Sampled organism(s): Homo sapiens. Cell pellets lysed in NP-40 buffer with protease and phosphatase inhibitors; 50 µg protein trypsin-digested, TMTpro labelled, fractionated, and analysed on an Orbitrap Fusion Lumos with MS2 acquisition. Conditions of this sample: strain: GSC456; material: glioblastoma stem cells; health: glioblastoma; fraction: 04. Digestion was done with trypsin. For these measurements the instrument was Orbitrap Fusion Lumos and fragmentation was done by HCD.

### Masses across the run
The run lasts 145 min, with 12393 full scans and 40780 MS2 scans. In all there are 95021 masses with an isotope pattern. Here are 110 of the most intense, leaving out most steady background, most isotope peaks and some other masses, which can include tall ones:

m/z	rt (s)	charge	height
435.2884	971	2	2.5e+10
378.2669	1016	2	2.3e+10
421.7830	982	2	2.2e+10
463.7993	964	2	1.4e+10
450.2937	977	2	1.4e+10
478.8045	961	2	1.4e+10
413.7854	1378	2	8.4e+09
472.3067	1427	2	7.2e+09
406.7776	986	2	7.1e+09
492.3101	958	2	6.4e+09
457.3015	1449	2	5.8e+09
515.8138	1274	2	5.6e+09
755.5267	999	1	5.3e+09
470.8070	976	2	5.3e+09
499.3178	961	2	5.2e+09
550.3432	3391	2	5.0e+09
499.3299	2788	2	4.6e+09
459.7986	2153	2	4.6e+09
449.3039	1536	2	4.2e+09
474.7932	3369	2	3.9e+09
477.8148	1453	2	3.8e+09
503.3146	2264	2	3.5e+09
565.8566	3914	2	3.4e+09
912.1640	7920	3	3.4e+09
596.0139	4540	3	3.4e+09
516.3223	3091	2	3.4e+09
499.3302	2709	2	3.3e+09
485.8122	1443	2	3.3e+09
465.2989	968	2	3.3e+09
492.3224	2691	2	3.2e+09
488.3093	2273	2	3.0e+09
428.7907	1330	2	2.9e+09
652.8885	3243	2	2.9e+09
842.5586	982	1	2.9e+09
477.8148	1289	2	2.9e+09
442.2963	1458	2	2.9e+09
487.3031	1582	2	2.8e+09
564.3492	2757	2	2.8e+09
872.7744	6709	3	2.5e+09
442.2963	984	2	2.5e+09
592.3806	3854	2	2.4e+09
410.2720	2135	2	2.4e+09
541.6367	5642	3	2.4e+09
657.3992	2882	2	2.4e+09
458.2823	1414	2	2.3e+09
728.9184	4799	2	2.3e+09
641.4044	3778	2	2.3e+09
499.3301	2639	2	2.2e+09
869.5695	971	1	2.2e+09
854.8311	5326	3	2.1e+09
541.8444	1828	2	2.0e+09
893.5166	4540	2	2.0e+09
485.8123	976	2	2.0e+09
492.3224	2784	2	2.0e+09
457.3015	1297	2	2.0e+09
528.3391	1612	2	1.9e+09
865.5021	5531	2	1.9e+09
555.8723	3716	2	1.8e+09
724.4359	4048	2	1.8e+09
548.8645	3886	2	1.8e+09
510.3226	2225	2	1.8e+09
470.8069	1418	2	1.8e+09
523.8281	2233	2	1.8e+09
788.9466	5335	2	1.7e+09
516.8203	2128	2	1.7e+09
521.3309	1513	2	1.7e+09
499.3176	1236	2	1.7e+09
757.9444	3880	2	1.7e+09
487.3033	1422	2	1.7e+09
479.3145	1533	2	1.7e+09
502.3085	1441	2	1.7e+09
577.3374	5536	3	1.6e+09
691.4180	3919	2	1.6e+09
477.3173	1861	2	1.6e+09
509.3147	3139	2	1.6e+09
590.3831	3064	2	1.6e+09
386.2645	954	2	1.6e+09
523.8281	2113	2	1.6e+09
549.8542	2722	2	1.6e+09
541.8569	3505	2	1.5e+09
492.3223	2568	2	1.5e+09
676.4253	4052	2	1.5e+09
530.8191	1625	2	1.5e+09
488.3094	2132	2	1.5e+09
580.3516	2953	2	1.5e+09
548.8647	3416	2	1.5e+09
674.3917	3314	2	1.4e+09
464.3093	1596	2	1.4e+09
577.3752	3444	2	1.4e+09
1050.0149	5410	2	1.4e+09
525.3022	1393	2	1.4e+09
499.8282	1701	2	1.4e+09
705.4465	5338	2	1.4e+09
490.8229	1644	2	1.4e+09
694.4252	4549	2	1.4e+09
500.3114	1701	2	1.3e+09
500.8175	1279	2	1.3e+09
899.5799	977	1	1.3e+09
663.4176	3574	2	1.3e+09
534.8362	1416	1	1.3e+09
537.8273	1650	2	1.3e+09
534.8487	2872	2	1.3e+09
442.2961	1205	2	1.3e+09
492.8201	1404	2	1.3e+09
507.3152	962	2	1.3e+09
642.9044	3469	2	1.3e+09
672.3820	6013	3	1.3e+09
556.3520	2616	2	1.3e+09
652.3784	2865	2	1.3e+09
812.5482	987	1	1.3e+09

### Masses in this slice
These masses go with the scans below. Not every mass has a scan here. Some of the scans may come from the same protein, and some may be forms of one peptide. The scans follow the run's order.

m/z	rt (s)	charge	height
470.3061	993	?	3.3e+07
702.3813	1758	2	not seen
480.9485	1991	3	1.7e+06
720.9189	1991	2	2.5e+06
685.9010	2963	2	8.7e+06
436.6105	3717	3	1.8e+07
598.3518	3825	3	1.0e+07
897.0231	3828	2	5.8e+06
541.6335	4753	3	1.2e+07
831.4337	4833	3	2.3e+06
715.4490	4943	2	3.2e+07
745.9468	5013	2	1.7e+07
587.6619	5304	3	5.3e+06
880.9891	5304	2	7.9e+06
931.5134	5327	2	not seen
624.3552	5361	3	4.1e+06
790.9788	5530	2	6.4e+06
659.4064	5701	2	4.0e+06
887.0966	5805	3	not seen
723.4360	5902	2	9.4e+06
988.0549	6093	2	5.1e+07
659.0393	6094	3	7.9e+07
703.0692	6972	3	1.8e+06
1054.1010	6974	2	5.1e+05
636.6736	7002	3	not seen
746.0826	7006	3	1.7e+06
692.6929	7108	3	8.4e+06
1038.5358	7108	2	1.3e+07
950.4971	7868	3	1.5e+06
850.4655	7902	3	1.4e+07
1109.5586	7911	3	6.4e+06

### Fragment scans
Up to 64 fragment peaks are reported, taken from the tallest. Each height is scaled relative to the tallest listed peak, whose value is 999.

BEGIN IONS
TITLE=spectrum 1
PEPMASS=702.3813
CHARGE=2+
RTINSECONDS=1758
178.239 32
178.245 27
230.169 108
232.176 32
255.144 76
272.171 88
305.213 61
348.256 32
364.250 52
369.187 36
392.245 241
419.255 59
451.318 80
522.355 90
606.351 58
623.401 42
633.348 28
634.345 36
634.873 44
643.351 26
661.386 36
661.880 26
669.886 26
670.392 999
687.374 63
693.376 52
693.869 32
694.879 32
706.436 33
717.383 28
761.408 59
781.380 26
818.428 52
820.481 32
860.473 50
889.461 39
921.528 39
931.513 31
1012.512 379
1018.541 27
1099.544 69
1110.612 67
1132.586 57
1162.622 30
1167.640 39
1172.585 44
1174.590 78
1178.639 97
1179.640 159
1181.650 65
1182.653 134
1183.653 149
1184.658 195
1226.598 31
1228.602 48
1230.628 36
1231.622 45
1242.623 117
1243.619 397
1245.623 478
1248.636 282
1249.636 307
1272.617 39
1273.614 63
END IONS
Likeliest peptide: (+304.21)-SPGSQVASNPR - 99%
Source protein: 5'-3' exoribonuclease 2 (XRN2, Q9H0D6)
Peak labels:
272.171 y2 +PR
643.351 y6
1012.512 y10
392.245 b1 +(+304.21)-S
633.348 b4 +PGS
761.408 b5 +Q
860.473 b6 +V
931.513 b7 +A
1018.541 b8 +S
1132.586 b9 +N
255.144 y2-NH3
369.187 y3-NH3
364.250 a1
693.376 precursor-H2O++
693.869 precursor-NH3++
305.213 intact tag

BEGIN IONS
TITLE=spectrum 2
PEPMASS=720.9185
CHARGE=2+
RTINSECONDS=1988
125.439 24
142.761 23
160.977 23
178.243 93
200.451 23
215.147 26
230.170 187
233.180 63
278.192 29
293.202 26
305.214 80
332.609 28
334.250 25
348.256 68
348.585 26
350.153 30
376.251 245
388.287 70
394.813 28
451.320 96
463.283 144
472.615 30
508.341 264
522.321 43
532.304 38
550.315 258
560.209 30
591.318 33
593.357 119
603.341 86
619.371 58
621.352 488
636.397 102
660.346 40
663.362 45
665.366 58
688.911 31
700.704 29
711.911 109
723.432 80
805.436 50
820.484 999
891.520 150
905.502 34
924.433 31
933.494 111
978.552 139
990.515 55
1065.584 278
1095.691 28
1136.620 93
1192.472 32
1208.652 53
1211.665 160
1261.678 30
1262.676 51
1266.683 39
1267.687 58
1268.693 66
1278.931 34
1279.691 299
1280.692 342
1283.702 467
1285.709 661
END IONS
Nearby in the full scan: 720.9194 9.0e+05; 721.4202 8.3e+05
Likeliest peptide: (+304.21)-ASSAPSQGK(+304.21) - 99%
Source protein: [F-actin]-monooxygenase MICAL3 (MICAL3, Q7RTP6)
Peak labels:
451.320 y1 +K(+304.21)
508.341 y2 +G
636.397 y3 +Q
723.432 y4 +S
820.484 y5 +P
891.520 y6 +A
978.552 y7 +S
1065.584 y8 +S
376.251 b1 +(+304.21)-A
463.283 b2 +S
550.315 b3 +S
621.352 b4 +A
805.436 b6 +PS
933.494 b7 +Q
990.515 b8 +G
619.371 y3-NH3
532.304 b3-H2O
603.341 b4-H2O
348.256 a1
522.321 a3
593.357 a4
905.502 a7
711.911 precursor-H2O++
305.214 intact tag

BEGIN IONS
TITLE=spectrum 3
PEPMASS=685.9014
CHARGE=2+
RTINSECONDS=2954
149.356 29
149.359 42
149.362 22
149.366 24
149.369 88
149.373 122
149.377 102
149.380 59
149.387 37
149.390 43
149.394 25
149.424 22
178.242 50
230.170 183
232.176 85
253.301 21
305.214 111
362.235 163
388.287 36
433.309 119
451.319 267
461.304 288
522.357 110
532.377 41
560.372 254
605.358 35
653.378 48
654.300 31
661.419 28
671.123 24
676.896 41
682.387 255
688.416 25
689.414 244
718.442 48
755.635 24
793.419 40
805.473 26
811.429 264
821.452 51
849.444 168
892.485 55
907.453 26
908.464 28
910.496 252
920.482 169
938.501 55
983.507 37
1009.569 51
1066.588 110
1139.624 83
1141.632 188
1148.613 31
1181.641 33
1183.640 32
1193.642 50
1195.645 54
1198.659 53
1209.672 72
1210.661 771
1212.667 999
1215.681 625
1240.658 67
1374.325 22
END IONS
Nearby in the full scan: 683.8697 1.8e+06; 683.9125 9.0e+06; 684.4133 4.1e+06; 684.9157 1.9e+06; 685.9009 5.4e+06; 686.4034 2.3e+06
Likeliest peptide: (+304.21)-GVVEC(+57.02)AK(+304.21) - 99%
Source protein: Proliferation-associated protein 2G4 (PA2G4, Q9UQ80)
Peak labels:
451.319 y1 +K(+304.21)
522.357 y2 +A
682.387 y3 +C(+57.02)
811.429 y4 +E
910.496 y5 +V
1009.569 y6 +V
362.235 b1 +(+304.21)-G
461.304 b2 +V
560.372 b3 +V
689.414 b4 +E
849.444 b5 +C(+57.02)
920.482 b6 +A
793.419 y4-H2O
892.485 y5-H2O
433.309 a2
532.377 a3
661.419 a4
821.452 a5
676.896 precursor-H2O++
305.214 intact tag

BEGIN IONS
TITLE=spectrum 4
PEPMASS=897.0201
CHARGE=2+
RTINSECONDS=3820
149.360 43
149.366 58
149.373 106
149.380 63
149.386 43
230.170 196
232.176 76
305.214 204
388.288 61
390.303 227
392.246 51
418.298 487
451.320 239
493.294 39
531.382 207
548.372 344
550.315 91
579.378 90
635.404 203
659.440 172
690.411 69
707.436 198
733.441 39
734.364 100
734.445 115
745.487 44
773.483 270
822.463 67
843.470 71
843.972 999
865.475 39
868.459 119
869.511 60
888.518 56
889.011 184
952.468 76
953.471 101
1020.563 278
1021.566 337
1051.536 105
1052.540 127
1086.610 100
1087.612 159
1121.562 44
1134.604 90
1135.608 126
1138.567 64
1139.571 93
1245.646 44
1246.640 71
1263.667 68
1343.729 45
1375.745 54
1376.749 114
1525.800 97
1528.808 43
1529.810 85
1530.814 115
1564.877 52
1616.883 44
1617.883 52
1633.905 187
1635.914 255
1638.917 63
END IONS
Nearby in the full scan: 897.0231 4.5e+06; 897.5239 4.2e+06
Likeliest peptide: (+304.21)-IIQNPTDQQK(+304.21) - 99%
Source protein: Proliferation-associated protein 2G4 (PA2G4, Q9UQ80)
Peak labels:
451.320 y1 +K(+304.21)
579.378 y2 +Q
707.436 y3 +Q
822.463 y4 +D
1020.563 y6 +PT
1134.604 y7 +N
1375.745 y9 +IQ
418.298 b1 +(+304.21)-I
531.382 b2 +I
659.440 b3 +Q
773.483 b4 +N
1086.610 b7 +PTD
690.411 y3-NH3
1245.646 y8-NH3
390.303 a1
745.487 a4
888.518 precursor-NH3++
305.214 intact tag
1021.566 y6 isotope
1135.608 y7 isotope

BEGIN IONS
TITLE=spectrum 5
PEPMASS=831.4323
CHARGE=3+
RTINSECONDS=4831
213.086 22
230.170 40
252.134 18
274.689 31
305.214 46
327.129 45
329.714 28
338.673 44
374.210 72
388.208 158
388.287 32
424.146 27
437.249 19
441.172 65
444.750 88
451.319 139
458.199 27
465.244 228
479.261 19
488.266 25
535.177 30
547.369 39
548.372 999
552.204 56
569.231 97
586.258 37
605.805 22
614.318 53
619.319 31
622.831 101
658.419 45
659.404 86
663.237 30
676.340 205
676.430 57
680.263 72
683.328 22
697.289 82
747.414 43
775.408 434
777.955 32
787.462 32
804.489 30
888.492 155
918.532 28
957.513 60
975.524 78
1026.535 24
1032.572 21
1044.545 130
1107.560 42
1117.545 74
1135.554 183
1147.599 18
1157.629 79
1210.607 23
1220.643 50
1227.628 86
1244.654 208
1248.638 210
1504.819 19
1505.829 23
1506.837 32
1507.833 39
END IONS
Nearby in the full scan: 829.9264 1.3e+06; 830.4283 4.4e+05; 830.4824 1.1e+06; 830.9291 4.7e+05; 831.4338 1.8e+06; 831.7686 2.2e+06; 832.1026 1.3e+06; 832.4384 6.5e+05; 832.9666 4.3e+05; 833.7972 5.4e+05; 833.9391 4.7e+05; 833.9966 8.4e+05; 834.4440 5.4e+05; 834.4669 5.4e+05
Likeliest peptide: (+304.21)-C(+57.02)PGGVLSC(+57.02)IPDNNQQPK(+304.21) - 99%
Source protein: A-kinase anchor protein 17A (AKAP17A, Q02040)
Peak labels:
451.319 y1 +K(+304.21)
548.372 y2 +P
274.689 y2++
676.430 y3 +Q
804.489 y4 +Q
918.532 y5 +N
1032.572 y6 +N
1147.599 y7 +D
1244.654 y8 +P
622.831 y8++
465.244 b1 +(+304.21)-C(+57.02)
619.319 b3 +PG
676.340 b4 +G
775.408 b5 +V
888.492 b6 +L
975.524 b7 +S
1135.554 b8 +C(+57.02)
1248.638 b9 +I
658.419 y3-H2O
659.404 y3-NH3
787.462 y4-NH3
1227.628 y8-NH3
614.318 y8-NH3++
957.513 b7-H2O
1117.545 b8-H2O
437.249 a1
747.414 a5
1107.560 a8
1220.643 a9
213.086 internal PD
327.129 internal PDN
441.172 internal PDNN
569.231 internal PDNNQ
697.289 internal PDNNQQ
305.214 intact tag

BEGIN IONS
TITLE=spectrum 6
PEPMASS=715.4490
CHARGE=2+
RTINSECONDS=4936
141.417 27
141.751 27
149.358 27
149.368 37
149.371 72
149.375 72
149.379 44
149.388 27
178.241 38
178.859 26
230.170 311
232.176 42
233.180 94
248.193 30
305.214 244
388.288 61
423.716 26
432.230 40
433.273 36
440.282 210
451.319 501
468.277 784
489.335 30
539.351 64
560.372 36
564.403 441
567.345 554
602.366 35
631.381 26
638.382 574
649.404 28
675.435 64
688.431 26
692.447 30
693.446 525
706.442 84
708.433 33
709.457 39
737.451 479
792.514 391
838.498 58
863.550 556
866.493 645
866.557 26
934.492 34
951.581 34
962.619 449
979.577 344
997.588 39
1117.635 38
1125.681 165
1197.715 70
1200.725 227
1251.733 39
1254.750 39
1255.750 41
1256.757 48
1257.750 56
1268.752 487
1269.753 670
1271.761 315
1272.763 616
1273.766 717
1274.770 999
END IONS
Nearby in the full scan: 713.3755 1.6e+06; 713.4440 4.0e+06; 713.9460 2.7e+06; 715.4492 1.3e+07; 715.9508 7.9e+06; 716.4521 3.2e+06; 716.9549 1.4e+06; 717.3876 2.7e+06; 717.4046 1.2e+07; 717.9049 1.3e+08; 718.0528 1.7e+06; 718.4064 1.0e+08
Likeliest peptide: (+304.21)-YVAVELK(+304.21) - 99%
Source protein: Protein canopy homolog 3 (CNPY3, Q9BT09)
Peak labels:
451.319 y1 +K(+304.21)
564.403 y2 +L
693.446 y3 +E
792.514 y4 +V
863.550 y5 +A
962.619 y6 +V
468.277 b1 +(+304.21)-Y
567.345 b2 +V
638.382 b3 +A
737.451 b4 +V
866.493 b5 +E
979.577 b6 +L
675.435 y3-H2O
440.282 a1
539.351 a2
709.457 a4
838.498 a5
951.581 a6
706.442 precursor-H2O++
305.214 intact tag

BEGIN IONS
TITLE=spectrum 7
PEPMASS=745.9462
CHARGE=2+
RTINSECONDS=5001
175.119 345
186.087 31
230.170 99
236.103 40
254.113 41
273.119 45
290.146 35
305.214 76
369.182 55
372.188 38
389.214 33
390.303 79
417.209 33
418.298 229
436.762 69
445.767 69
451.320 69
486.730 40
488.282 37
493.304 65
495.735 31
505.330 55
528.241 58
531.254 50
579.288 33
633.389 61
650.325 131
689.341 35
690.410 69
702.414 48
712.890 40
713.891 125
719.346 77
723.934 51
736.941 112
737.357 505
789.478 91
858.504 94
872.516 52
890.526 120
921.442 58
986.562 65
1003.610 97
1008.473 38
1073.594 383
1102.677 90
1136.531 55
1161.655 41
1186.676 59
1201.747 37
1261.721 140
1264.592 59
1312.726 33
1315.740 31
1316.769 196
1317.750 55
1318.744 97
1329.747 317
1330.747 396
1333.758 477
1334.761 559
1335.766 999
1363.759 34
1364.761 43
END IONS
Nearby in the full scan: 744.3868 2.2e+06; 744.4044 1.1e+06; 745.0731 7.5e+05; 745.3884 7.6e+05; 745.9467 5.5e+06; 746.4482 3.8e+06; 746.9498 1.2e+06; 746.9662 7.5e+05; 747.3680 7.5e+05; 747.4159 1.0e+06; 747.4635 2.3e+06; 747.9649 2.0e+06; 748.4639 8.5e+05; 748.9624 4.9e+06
Likeliest peptide: (+304.21)-LSQGVTLVVDR - 99%
Source protein: Thymidylate kinase (DTYMK, P23919)
Peak labels:
175.119 y1 +R
290.146 y2 +D
389.214 y3 +V
488.282 y4 +V
702.414 y6 +TL
858.504 y8 +GV
986.562 y9 +Q
1073.594 y10 +S
418.298 b1 +(+304.21)-L
505.330 b2 +S
633.389 b3 +Q
690.410 b4 +G
789.478 b5 +V
890.526 b6 +T
1003.610 b7 +L
1102.677 b8 +V
1201.747 b9 +V
1316.769 b10 +D
273.119 y2-NH3
372.188 y3-NH3
872.516 b6-H2O
390.303 a1
736.941 precursor-H2O++
305.214 intact tag

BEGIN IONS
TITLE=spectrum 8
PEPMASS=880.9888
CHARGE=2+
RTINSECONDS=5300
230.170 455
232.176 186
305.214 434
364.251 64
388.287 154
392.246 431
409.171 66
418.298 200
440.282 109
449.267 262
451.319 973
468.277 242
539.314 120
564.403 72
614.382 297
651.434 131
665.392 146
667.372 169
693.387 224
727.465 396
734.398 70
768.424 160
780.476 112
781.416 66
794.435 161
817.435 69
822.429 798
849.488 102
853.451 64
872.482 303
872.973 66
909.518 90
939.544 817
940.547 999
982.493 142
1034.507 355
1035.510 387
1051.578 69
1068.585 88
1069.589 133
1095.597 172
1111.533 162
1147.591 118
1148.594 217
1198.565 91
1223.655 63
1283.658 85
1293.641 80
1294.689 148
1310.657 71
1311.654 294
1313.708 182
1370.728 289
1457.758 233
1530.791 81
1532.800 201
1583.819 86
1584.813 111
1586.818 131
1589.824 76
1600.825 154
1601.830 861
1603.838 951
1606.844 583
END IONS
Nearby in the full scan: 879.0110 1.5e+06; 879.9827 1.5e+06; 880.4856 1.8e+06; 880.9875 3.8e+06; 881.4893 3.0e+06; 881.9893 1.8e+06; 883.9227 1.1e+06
Likeliest peptide: (+304.21)-SGPFEPDLYK(+304.21) - 99%
Source protein: Proliferation-associated protein 2G4 (PA2G4, Q9UQ80)
Peak labels:
451.319 y1 +K(+304.21)
614.382 y2 +Y
727.465 y3 +L
939.544 y5 +PD
1068.585 y6 +E
392.246 b1 +(+304.21)-S
449.267 b2 +G
693.387 b4 +PF
822.429 b5 +E
1034.507 b7 +PD
1147.591 b8 +L
1310.657 b9 +Y
1294.689 y8-H2O
364.251 a1
665.392 a4
794.435 a5
872.482 precursor-NH3++
305.214 intact tag
1035.510 b7 isotope

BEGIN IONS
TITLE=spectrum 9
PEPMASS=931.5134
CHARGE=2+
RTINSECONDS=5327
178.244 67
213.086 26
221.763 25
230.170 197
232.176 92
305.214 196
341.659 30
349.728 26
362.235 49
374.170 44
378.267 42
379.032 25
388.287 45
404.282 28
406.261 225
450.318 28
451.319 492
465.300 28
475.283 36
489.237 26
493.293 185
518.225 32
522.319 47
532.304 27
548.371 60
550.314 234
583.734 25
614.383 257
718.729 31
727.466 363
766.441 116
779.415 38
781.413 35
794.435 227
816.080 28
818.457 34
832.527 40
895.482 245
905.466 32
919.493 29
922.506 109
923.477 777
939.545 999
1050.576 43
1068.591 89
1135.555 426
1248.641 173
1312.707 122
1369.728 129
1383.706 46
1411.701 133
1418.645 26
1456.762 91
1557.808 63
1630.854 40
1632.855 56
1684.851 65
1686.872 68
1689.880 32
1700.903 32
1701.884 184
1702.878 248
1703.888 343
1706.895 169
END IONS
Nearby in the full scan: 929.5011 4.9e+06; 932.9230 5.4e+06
Compared with scan 8, the neutral mass is about 101.05 Da heavier. Shared peaks include scan 8's y1, y2, y3, y5 and y6. Shifted by that mass: that scan's b1 to 493.293 (b2 here), b2 to 550.314 (b3 here), b4 to 794.435 (b5 here), b5 to 923.477 (b6 here), b7 to 1135.555 (b8 here).
Likeliest peptide: (+304.21)-TSGPFEPDLYK(+304.21) - 99%
Source protein: Proliferation-associated protein 2G4 (PA2G4, Q9UQ80)
Peak labels:
451.319 y1 +K(+304.21)
614.383 y2 +Y
727.466 y3 +L
939.545 y5 +PD
1068.591 y6 +E
1312.707 y8 +PF
1369.728 y9 +G
1456.762 y10 +S
406.261 b1 +(+304.21)-T
493.293 b2 +S
550.314 b3 +G
794.435 b5 +PF
923.477 b6 +E
1135.555 b8 +PD
1248.641 b9 +L
1411.701 b10 +Y
1050.576 y6-H2O
475.283 b2-H2O
532.304 b3-H2O
905.466 b6-H2O
378.267 a1
465.300 a2
522.319 a3
766.441 a5
895.482 a6
1383.706 a10
922.506 precursor-H2O++
213.086 internal PD
374.170 internal PFE
305.214 intact tag

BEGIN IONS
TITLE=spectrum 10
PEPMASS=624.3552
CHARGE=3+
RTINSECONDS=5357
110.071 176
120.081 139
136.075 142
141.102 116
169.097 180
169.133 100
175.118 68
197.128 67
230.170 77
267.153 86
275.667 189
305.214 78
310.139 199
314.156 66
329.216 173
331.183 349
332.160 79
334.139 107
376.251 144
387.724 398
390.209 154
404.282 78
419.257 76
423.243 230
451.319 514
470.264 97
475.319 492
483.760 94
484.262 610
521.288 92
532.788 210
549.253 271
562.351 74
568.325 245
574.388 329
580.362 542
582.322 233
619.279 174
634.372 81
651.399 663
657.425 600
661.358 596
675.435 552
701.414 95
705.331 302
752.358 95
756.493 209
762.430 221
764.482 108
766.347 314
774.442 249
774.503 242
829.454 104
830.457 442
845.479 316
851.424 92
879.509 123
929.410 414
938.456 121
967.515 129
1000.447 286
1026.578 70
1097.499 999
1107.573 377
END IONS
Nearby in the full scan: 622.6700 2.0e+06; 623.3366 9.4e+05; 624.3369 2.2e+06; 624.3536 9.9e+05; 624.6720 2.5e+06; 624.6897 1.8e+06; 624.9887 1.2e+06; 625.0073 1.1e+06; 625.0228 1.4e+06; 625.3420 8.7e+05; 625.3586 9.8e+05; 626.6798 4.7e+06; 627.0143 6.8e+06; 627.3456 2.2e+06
Likeliest peptide: (+304.21)-NNQLAFDIAEK(+304.21) - 99%
Source protein: [F-actin]-monooxygenase MICAL3 (MICAL3, Q7RTP6)
Peak labels:
451.319 y1 +K(+304.21)
580.362 y2 +E
651.399 y3 +A
764.482 y4 +I
879.509 y5 +D
1026.578 y6 +F
419.257 b1 +(+304.21)-N
661.358 b3 +NQ
774.442 b4 +L
845.479 b5 +A
1107.573 b7 +FD
562.351 y2-H2O
634.372 y3-NH3
334.139 internal AFD
120.081 Imm-F
305.214 intact tag

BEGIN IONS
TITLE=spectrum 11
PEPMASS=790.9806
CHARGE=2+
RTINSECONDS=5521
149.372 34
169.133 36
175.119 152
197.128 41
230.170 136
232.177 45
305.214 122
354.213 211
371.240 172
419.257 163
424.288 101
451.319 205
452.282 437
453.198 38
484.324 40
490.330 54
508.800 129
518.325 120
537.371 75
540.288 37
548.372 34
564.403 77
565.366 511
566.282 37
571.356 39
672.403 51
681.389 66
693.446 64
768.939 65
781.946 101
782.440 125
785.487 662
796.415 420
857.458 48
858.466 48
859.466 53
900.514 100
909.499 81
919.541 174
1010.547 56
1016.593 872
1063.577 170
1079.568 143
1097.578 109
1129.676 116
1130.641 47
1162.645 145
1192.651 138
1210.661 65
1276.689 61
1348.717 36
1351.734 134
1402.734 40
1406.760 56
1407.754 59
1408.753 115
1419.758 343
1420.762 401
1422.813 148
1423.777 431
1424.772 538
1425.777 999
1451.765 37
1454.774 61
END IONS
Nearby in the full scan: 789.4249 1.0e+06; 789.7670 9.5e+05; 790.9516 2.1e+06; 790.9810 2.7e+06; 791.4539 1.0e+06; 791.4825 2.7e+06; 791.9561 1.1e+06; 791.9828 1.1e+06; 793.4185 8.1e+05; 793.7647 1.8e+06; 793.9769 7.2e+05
Likeliest peptide: (+304.21)-FLPPEEIK(+304.21) - 99%
Source protein: 5'-3' exoribonuclease 2 (XRN2, Q9H0D6)
Peak labels:
451.319 y1 +K(+304.21)
564.403 y2 +I
693.446 y3 +E
919.541 y5 +PE
1016.593 y6 +P
508.800 y6++
1129.676 y7 +L
452.282 b1 +(+304.21)-F
565.366 b2 +L
1130.641 b7
424.288 a1
537.371 a2
453.198 internal PPEE
566.282 internal PPEEI
305.214 intact tag

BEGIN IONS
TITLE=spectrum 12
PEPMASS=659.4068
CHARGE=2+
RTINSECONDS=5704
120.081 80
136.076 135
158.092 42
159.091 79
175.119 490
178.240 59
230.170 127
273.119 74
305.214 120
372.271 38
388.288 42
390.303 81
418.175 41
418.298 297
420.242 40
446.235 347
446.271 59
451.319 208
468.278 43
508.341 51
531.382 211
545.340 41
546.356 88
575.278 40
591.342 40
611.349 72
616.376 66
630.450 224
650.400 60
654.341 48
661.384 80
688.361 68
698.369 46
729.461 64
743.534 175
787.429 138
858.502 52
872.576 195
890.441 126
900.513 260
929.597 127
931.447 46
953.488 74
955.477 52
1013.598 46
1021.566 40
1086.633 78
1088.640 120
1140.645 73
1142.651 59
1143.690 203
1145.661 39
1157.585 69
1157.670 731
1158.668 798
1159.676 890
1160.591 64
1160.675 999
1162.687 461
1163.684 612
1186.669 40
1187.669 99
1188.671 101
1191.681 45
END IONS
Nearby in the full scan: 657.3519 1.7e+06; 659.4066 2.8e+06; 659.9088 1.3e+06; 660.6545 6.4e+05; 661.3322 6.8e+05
Likeliest peptide: (+304.21)-LIVLEGVDR - 99%
Source protein: Thymidylate kinase (DTYMK, P23919)
Peak labels:
175.119 y1 +R
446.235 y4 +GVD
575.278 y5 +E
688.361 y6 +L
787.429 y7 +V
900.513 y8 +I
418.298 b1 +(+304.21)-L
531.382 b2 +I
630.450 b3 +V
743.534 b4 +L
872.576 b5 +E
929.597 b6 +G
1143.690 b8 +VD
158.092 y1-NH3
273.119 y2-NH3
390.303 a1
650.400 precursor-H2O++
305.214 intact tag

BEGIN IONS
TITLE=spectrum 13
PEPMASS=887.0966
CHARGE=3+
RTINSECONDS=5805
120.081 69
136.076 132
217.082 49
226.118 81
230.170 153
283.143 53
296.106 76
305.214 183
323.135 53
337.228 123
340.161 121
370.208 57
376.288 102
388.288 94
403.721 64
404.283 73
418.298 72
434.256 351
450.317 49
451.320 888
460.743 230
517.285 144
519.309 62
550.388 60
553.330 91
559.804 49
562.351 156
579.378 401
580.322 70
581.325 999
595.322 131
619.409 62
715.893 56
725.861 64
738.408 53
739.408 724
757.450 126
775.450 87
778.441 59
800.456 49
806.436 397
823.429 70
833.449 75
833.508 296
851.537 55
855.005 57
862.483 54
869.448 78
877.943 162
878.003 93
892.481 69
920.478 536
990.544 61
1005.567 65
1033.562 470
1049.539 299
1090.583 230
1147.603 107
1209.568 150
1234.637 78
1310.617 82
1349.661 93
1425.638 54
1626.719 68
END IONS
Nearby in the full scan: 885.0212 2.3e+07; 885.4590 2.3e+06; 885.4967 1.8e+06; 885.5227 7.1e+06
Likeliest peptide: (+304.21)-EFPQNLGGSDTC(+57.02)YFC(+57.02)QK(+304.21) - 99%
Source protein: [F-actin]-monooxygenase MICAL3 (MICAL3, Q7RTP6)
Peak labels:
451.320 y1 +K(+304.21)
579.378 y2 +Q
739.408 y3 +C(+57.02)
370.208 y3++
1049.539 y5 +YF
1209.568 y6 +C(+57.02)
1310.617 y7 +T
1425.638 y8 +D
1626.719 y11 +GGS
434.256 b1 +(+304.21)-E
581.325 b2 +F
806.436 b4 +PQ
920.478 b5 +N
1033.562 b6 +L
1090.583 b7 +G
1147.603 b8 +G
1234.637 b9 +S
1349.661 b10 +D
562.351 y2-NH3
869.448 y4-NH3
553.330 a2
778.441 a4
892.481 a5
1005.567 a6
217.082 internal DT
226.118 internal PQ
340.161 internal PQN
120.081 Imm-F
136.076 Imm-Y
305.214 intact tag

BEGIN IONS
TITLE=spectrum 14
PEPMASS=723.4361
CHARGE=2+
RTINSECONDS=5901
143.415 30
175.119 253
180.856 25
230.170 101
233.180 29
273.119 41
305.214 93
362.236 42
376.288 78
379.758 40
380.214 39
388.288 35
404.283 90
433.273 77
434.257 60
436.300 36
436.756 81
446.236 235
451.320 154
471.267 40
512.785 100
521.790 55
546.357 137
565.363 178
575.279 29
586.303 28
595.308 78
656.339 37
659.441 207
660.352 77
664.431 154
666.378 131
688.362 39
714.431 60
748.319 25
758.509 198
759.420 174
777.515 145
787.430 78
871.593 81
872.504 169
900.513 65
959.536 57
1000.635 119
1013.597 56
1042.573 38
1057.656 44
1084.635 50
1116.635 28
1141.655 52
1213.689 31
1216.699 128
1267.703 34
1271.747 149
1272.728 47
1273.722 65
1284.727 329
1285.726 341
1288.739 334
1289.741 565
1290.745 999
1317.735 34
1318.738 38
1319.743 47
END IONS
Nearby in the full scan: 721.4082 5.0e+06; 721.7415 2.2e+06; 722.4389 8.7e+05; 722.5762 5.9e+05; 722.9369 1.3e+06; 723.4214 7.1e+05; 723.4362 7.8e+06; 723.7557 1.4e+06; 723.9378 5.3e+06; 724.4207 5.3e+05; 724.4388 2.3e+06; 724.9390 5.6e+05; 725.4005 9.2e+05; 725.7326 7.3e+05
Relative to scan 12, the neutral mass is about 128.06 Da heavier. Recurring here: scan 12's y1, y4, y5, y6, y7 and y8. Shifted by that mass: scan 12's b1 to 546.357 (b3 here), b2 to 659.441 (b4 here), b3 to 758.509 (b5 here), b4 to 871.593 (b6 here), b5 to 1000.635 (b7 here).
Likeliest peptide: (+304.21)-GALIVLEGVDR - 99%
Source protein: Thymidylate kinase (DTYMK, P23919)
Peak labels:
175.119 y1 +R
446.236 y4 +GVD
575.279 y5 +E
688.362 y6 +L
787.430 y7 +V
900.513 y8 +I
1013.597 y9 +L
1084.635 y10 +A
362.236 b1 +(+304.21)-G
433.273 b2 +A
546.357 b3 +L
659.441 b4 +I
758.509 b5 +V
871.593 b6 +L
1000.635 b7 +E
1057.656 b8 +G
1271.747 b10 +VD
273.119 y2-NH3
714.431 precursor-H2O++
305.214 intact tag

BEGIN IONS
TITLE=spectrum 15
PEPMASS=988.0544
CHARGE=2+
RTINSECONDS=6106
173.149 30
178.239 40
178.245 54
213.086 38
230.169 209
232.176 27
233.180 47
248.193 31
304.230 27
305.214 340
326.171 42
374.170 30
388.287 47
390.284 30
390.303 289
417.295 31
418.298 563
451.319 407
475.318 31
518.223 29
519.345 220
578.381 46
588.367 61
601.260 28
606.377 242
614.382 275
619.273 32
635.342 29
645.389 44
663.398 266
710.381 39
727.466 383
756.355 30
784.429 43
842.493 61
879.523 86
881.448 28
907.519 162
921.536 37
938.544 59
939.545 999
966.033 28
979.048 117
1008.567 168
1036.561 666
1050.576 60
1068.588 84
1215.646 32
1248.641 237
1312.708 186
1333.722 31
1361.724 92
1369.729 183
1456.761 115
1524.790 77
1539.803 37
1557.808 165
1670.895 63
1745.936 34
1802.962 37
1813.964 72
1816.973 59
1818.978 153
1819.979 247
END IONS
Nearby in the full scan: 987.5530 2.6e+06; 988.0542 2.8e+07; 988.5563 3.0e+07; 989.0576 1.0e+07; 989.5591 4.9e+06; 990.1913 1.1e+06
Against scan 9, the neutral mass is about 113.08 Da heavier. Recurring here: scan 9's y1, y2, y3, y5, y6, y8, y9 and y10. Shifted by that mass: that scan's b1 to 519.345 (b2 here), b2 to 606.377 (b3 here), b3 to 663.398 (b4 here), b5 to 907.519 (b6 here), b6 to 1036.561 (b7 here).
Likeliest peptide: (+304.21)-ITSGPFEPDLYK(+304.21) - 99%
Source protein: Proliferation-associated protein 2G4 (PA2G4, Q9UQ80)
Peak labels:
451.319 y1 +K(+304.21)
614.382 y2 +Y
727.466 y3 +L
842.493 y4 +D
939.545 y5 +P
1068.588 y6 +E
1215.646 y7 +F
1312.708 y8 +P
1369.729 y9 +G
1456.761 y10 +S
1557.808 y11 +T
418.298 b1 +(+304.21)-I
519.345 b2 +T
606.377 b3 +S
663.398 b4 +G
907.519 b6 +PF
1036.561 b7 +E
1248.641 b9 +PD
1361.724 b10 +L
1524.790 b11 +Y
921.536 y5-H2O
1050.576 y6-H2O
1539.803 y11-H2O
588.367 b3-H2O
645.389 b4-H2O
390.303 a1
578.381 a3
879.523 a6
1008.567 a7
1333.722 a10
979.048 precursor-H2O++
213.086 internal PD
326.171 internal PDL
374.170 internal PFE
305.214 intact tag

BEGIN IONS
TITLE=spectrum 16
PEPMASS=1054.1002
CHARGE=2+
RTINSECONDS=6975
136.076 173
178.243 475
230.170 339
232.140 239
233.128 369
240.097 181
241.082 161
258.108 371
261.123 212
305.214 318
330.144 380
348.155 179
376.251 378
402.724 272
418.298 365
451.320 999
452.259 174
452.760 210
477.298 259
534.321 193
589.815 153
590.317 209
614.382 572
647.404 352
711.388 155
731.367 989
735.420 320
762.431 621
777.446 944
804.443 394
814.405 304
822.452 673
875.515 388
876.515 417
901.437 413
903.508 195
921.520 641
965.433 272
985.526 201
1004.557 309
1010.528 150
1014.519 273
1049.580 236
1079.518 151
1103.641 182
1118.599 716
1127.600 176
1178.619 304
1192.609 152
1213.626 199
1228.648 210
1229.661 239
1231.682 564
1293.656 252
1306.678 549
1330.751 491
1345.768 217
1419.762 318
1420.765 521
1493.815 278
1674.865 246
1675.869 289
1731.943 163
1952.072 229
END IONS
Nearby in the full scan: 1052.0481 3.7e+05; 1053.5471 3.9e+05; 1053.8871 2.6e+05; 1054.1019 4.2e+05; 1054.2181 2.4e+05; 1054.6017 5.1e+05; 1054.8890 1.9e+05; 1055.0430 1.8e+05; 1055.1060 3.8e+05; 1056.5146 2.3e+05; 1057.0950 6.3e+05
Likeliest peptide: (+304.21)-ATGIDLENIVYYK(+304.21) - 99%
Source protein: [F-actin]-monooxygenase MICAL3 (MICAL3, Q7RTP6) (or a close relative)
Peak labels:
451.320 y1 +K(+304.21)
614.382 y2 +Y
777.446 y3 +Y
876.515 y4 +V
1103.641 y6 +NI
1345.768 y8 +LE
1731.943 y12
376.251 b1 +(+304.21)-A
477.298 b2 +T
534.321 b3 +G
647.404 b4 +I
762.431 b5 +D
875.515 b6 +L
1004.557 b7 +E
1118.599 b8 +N
1231.682 b9 +I
1330.751 b10 +V
1493.815 b11 +Y
136.076 Imm-Y
305.214 intact tag
Probable co-eluting peptide: (+304.21)-LSTESVQEQLPYSVTLISM(+15.99)PATTEGR (3+), giving y2 232.140, y7 731.367, b4 735.420, b5 822.452, b6 921.520, y9 965.433, b7 1049.580, b8 1178.619, b9 1306.678, b10 1419.762

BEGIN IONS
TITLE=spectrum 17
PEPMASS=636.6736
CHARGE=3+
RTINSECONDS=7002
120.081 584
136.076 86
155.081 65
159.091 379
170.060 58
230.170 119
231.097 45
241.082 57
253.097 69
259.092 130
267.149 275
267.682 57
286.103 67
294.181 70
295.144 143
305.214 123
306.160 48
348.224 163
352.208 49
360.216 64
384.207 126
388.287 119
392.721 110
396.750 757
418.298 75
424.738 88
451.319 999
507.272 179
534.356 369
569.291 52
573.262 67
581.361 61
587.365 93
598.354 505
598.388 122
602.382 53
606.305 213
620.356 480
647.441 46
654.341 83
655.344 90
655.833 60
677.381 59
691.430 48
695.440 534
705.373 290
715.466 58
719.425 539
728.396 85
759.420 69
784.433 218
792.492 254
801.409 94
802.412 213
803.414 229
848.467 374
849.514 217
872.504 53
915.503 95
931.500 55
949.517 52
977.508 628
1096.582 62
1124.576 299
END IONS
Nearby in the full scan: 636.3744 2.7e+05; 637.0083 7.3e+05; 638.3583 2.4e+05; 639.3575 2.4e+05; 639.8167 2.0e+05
Likeliest peptide: (+304.21)-SDLVEEFWM(+15.99)K(+304.21) - 99%
Source protein: [F-actin]-monooxygenase MICAL3 (MICAL3, Q7RTP6)
Peak labels:
451.319 y1 +K(+304.21)
598.354 y2 +M(+15.99)
784.433 y3 +W
392.721 y3++
931.500 y4 +F
507.272 b2 +(+304.21)-SD
620.356 b3 +L
719.425 b4 +V
848.467 b5 +E
977.508 b6 +E
1124.576 b7 +F
534.356 y2-CH4SO
384.207 y3-NH3++
691.430 a4
949.517 a6
1096.582 a7
231.097 internal EE-CO
241.082 internal EE-H2O
259.092 internal EE
120.081 Imm-F
159.091 Imm-W
305.214 intact tag

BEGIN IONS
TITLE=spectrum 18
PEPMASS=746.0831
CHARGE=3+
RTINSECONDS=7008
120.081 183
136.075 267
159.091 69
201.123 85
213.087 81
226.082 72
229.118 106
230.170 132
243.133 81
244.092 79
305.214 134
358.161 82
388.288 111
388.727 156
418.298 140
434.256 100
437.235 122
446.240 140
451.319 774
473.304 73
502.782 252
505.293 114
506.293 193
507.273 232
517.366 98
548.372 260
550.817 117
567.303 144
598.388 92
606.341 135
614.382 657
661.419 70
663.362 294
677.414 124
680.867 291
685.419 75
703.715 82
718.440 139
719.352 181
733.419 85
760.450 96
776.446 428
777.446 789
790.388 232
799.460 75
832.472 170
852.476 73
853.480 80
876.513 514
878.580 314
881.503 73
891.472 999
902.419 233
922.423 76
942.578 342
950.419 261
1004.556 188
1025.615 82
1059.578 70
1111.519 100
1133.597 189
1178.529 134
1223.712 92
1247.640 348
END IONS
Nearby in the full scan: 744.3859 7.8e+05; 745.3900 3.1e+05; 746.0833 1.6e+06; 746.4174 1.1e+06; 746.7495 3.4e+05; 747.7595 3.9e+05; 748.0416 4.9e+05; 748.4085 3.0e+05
Compared with scan 16, this peptide measures about 129.04 Da heavier. The peaks in common include that scan's y1, y2, y3 and y4. Moved by the same mass: scan 16's b1 to 505.293 (b2 here), b2 to 606.341 (b3 here), b3 to 663.362 (b4 here), b4 to 776.446 (b5 here), b5 to 891.472 (b6 here).
Likeliest peptide: (+304.21)-EATGIDLENIVYYK(+304.21) - 99%
Source protein: [F-actin]-monooxygenase MICAL3 (MICAL3, Q7RTP6)
Peak labels:
451.319 y1 +K(+304.21)
614.382 y2 +Y
777.446 y3 +Y
876.513 y4 +V
434.256 b1 +(+304.21)-E
505.293 b2 +A
606.341 b3 +T
663.362 b4 +G
776.446 b5 +I
891.472 b6 +D
1004.556 b7 +L
1133.597 b8 +E
1247.640 b9 +N
201.123 internal ID-CO
226.082 internal EN-H2O
229.118 internal ID
243.133 internal LE
244.092 internal EN
358.161 internal DLE
136.075 Imm-Y
305.214 intact tag

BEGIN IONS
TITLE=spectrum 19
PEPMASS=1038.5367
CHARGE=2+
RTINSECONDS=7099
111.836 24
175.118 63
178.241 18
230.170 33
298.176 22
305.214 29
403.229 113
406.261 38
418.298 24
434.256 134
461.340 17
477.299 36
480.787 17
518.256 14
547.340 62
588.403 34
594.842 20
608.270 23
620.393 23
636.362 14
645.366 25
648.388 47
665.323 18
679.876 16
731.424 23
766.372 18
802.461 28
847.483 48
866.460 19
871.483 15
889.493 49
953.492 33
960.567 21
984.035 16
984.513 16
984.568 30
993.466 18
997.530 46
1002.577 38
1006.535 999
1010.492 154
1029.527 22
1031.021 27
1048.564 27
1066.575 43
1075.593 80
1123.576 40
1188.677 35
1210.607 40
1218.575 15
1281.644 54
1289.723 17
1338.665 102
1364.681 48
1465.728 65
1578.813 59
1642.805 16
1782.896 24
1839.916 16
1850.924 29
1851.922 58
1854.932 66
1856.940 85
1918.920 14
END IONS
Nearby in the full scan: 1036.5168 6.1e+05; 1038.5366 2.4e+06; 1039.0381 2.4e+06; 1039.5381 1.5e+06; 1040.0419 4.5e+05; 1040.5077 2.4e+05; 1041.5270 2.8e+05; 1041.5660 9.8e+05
Likeliest peptide: (+304.21)-ELTM(+15.99)ASLPFTFDVER - 99%
Source protein: 5'-3' exoribonuclease 2 (XRN2, Q9H0D6)
Peak labels:
175.118 y1 +R
403.229 y3 +VE
518.256 y4 +D
665.323 y5 +F
766.372 y6 +T
1010.492 y8 +PF
1123.576 y9 +L
1210.607 y10 +S
1281.644 y11 +A
1642.805 y14 +LTM(+15.99)
434.256 b1 +(+304.21)-E
547.340 b2 +L
648.388 b3 +T
866.460 b5 +M(+15.99)A
953.492 b6 +S
1066.575 b7 +L
993.466 y8-NH3
1364.681 y12-CH4SO
1465.728 y13-CH4SO
1578.813 y14-CH4SO
731.424 b4-CH4SO
802.461 b5-CH4SO
889.493 b6-CH4SO
1002.577 b7-CH4SO
1048.564 b7-H2O
406.261 a1
620.393 a3
1006.535 precursor-CH4SO++
1029.527 precursor-H2O++
298.176 internal SLP
608.270 internal PFTFD
305.214 intact tag

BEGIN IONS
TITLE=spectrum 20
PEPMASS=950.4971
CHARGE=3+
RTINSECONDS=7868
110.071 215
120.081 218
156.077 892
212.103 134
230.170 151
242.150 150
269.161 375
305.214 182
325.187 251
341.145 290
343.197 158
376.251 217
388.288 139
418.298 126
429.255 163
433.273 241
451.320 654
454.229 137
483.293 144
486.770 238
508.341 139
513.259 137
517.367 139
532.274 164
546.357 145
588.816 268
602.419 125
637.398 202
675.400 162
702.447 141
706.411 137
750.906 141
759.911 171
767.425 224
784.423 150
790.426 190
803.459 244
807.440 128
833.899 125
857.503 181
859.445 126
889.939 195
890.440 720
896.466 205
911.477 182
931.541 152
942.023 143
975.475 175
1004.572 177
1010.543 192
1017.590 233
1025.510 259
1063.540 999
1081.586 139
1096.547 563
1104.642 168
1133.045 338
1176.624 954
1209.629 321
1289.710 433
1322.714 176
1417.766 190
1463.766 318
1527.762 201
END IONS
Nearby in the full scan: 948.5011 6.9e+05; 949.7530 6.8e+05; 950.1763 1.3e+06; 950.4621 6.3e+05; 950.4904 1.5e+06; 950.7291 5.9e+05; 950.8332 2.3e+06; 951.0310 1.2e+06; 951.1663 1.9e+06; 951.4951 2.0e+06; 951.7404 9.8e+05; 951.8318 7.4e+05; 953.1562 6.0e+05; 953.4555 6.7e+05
Likeliest peptide: (+304.21)-FSLDEEAILPDQIVC(+57.02)SPVPM(+15.99)LR - 90%
Source protein: 5'-3' exoribonuclease 2 (XRN2, Q9H0D6)
Peak labels:
975.475 y8
1527.762 y13
767.425 b4
896.466 b5 +E
1025.510 b6 +E
1096.547 b7 +A
1209.629 b8 +I
1322.714 b9 +L
911.477 y8-CH4SO
1010.543 y9-CH4SO
1463.766 y13-CH4SO
120.081 Imm-F
305.214 intact tag

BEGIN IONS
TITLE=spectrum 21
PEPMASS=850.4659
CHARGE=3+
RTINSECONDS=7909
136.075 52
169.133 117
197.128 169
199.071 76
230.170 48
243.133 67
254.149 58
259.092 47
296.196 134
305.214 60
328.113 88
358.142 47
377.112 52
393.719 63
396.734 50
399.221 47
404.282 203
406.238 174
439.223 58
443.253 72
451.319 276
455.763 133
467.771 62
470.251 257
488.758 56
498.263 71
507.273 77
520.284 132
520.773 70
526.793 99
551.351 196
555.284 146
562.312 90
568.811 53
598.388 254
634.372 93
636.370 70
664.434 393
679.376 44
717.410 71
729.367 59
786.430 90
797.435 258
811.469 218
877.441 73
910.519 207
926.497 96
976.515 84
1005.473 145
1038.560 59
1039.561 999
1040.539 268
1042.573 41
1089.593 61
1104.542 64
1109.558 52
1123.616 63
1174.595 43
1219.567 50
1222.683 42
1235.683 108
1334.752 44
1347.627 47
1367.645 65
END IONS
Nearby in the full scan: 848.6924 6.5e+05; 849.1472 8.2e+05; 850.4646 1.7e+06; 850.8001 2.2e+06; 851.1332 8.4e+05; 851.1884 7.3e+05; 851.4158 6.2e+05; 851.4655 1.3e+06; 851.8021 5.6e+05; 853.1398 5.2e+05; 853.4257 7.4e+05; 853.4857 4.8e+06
Likeliest peptide: (+304.21)-VQM(+15.99)IM(+15.99)LAVGEVEDSIFK(+304.21) - 90%
Source protein: 5'-3' exoribonuclease 2 (XRN2, Q9H0D6)
Peak labels:
451.319 y1 +K(+304.21)
598.388 y2 +F
1042.573 y6
404.282 b1 +(+304.21)-V
679.376 b3 +QM(+15.99)
1123.616 b7
1222.683 b8 +V
797.435 y12-NH3++
305.214 intact tag

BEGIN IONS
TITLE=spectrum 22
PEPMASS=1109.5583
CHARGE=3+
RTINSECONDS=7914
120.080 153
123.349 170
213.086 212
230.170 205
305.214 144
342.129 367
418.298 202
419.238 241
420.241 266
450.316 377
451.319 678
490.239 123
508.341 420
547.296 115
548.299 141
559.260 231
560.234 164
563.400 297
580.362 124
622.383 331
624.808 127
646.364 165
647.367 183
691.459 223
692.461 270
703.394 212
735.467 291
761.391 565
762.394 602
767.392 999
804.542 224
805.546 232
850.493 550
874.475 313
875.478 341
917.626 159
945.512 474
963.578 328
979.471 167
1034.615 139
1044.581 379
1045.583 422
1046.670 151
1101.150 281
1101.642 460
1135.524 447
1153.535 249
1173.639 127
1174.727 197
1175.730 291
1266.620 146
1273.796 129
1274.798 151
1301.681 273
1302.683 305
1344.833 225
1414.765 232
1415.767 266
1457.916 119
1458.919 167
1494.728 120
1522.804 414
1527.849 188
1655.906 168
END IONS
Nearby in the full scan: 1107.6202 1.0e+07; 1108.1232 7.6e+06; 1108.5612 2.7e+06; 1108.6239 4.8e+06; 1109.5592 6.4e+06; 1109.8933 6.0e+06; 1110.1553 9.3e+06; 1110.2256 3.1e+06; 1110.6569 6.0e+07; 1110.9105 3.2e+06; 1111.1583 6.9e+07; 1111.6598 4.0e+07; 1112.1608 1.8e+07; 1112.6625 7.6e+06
Likeliest peptide: (+304.21)-LM(+15.99)SDPDSSIIDFYPEDFAIDLNGK(+304.21) - 99%
Source protein: 5'-3' exoribonuclease 2 (XRN2, Q9H0D6)
Peak labels:
451.319 y1 +K(+304.21)
508.341 y2 +G
622.383 y3 +N
735.467 y4 +L
850.493 y5 +D
963.578 y6 +I
1034.615 y7 +A
1522.804 y11
418.298 b1 +(+304.21)-L
767.392 b4 +M(+15.99)SD
979.471 b6 +PD
1153.535 b8 +SS
1266.620 b9 +I
1494.728 b11 +ID
703.394 b4-CH4SO
1135.524 b8-H2O
342.129 internal PED
560.234 internal PEDFA
120.080 Imm-F
305.214 intact tag

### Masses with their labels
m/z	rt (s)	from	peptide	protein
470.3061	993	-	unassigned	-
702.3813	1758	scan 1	(+304.21)-SPGSQVASNPR	XRN2
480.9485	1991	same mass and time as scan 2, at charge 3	(+304.21)-ASSAPSQGK(+304.21)	MICAL3
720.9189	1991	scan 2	(+304.21)-ASSAPSQGK(+304.21)	MICAL3
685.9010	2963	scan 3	(+304.21)-GVVEC(+57.02)AK(+304.21)	PA2G4
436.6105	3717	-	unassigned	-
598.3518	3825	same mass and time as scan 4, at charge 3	(+304.21)-IIQNPTDQQK(+304.21)	PA2G4
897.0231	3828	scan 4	(+304.21)-IIQNPTDQQK(+304.21)	PA2G4
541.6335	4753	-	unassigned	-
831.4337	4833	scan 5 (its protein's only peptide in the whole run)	(+304.21)-C(+57.02)PGGVLSC(+57.02)IPDNNQQPK(+304.21)	AKAP17A (rests on one peptide)
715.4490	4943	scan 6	(+304.21)-YVAVELK(+304.21)	CNPY3
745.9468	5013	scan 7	(+304.21)-LSQGVTLVVDR	DTYMK
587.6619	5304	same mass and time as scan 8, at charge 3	(+304.21)-SGPFEPDLYK(+304.21)	PA2G4
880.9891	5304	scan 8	(+304.21)-SGPFEPDLYK(+304.21)	PA2G4
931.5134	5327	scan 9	(+304.21)-TSGPFEPDLYK(+304.21)	PA2G4
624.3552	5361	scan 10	(+304.21)-NNQLAFDIAEK(+304.21)	MICAL3
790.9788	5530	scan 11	(+304.21)-FLPPEEIK(+304.21)	XRN2
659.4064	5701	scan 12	(+304.21)-LIVLEGVDR	DTYMK
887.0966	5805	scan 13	(+304.21)-EFPQNLGGSDTC(+57.02)YFC(+57.02)QK(+304.21)	MICAL3
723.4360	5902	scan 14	(+304.21)-GALIVLEGVDR	DTYMK
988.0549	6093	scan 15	(+304.21)-ITSGPFEPDLYK(+304.21)	PA2G4
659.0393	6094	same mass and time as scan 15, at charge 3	(+304.21)-ITSGPFEPDLYK(+304.21)	PA2G4
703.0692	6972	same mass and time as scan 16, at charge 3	(+304.21)-ATGIDLENIVYYK(+304.21)	MICAL3 (or a close relative)
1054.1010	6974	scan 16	(+304.21)-ATGIDLENIVYYK(+304.21)	MICAL3 (or a close relative)
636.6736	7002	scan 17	(+304.21)-SDLVEEFWM(+15.99)K(+304.21)	MICAL3
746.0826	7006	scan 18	(+304.21)-EATGIDLENIVYYK(+304.21)	MICAL3
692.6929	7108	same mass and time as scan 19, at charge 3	(+304.21)-ELTM(+15.99)ASLPFTFDVER	XRN2
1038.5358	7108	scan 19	(+304.21)-ELTM(+15.99)ASLPFTFDVER	XRN2
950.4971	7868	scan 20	(+304.21)-FSLDEEAILPDQIVC(+57.02)SPVPM(+15.99)LR	XRN2
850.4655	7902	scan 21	(+304.21)-VQM(+15.99)IM(+15.99)LAVGEVEDSIFK(+304.21)	XRN2
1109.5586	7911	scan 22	(+304.21)-LM(+15.99)SDPDSSIIDFYPEDFAIDLNGK(+304.21)	XRN2

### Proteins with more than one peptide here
- Scans 1, 11, 19, 20, 21 and 22: 6 peptides of 5'-3' exoribonuclease 2 (XRN2, Q9H0D6). These scans cover residues 145-152, 316-330, 389-405, 448-458, 617-640 and 722-743 of its 950 residues.
- Scans 2, 10, 13, 16, 17 and 18: 6 peptides of [F-actin]-monooxygenase MICAL3 (MICAL3, Q7RTP6). These scans cover residues 280-293, 578-588, 753-769, 1321-1330 and 1635-1643 of its 2002 residues. 1 of the peptides could also come from a close relative.
- Scans 3, 4, 8, 9 and 15: 5 peptides of Proliferation-associated protein 2G4 (PA2G4, Q9UQ80). These scans cover residues 201-210, 292-298 and 333-344 of its 394 residues.
- Scans 7, 12 and 14: 3 peptides of Thymidylate kinase (DTYMK, P23919). These scans cover residues 6-16 and 87-97 of its 212 residues.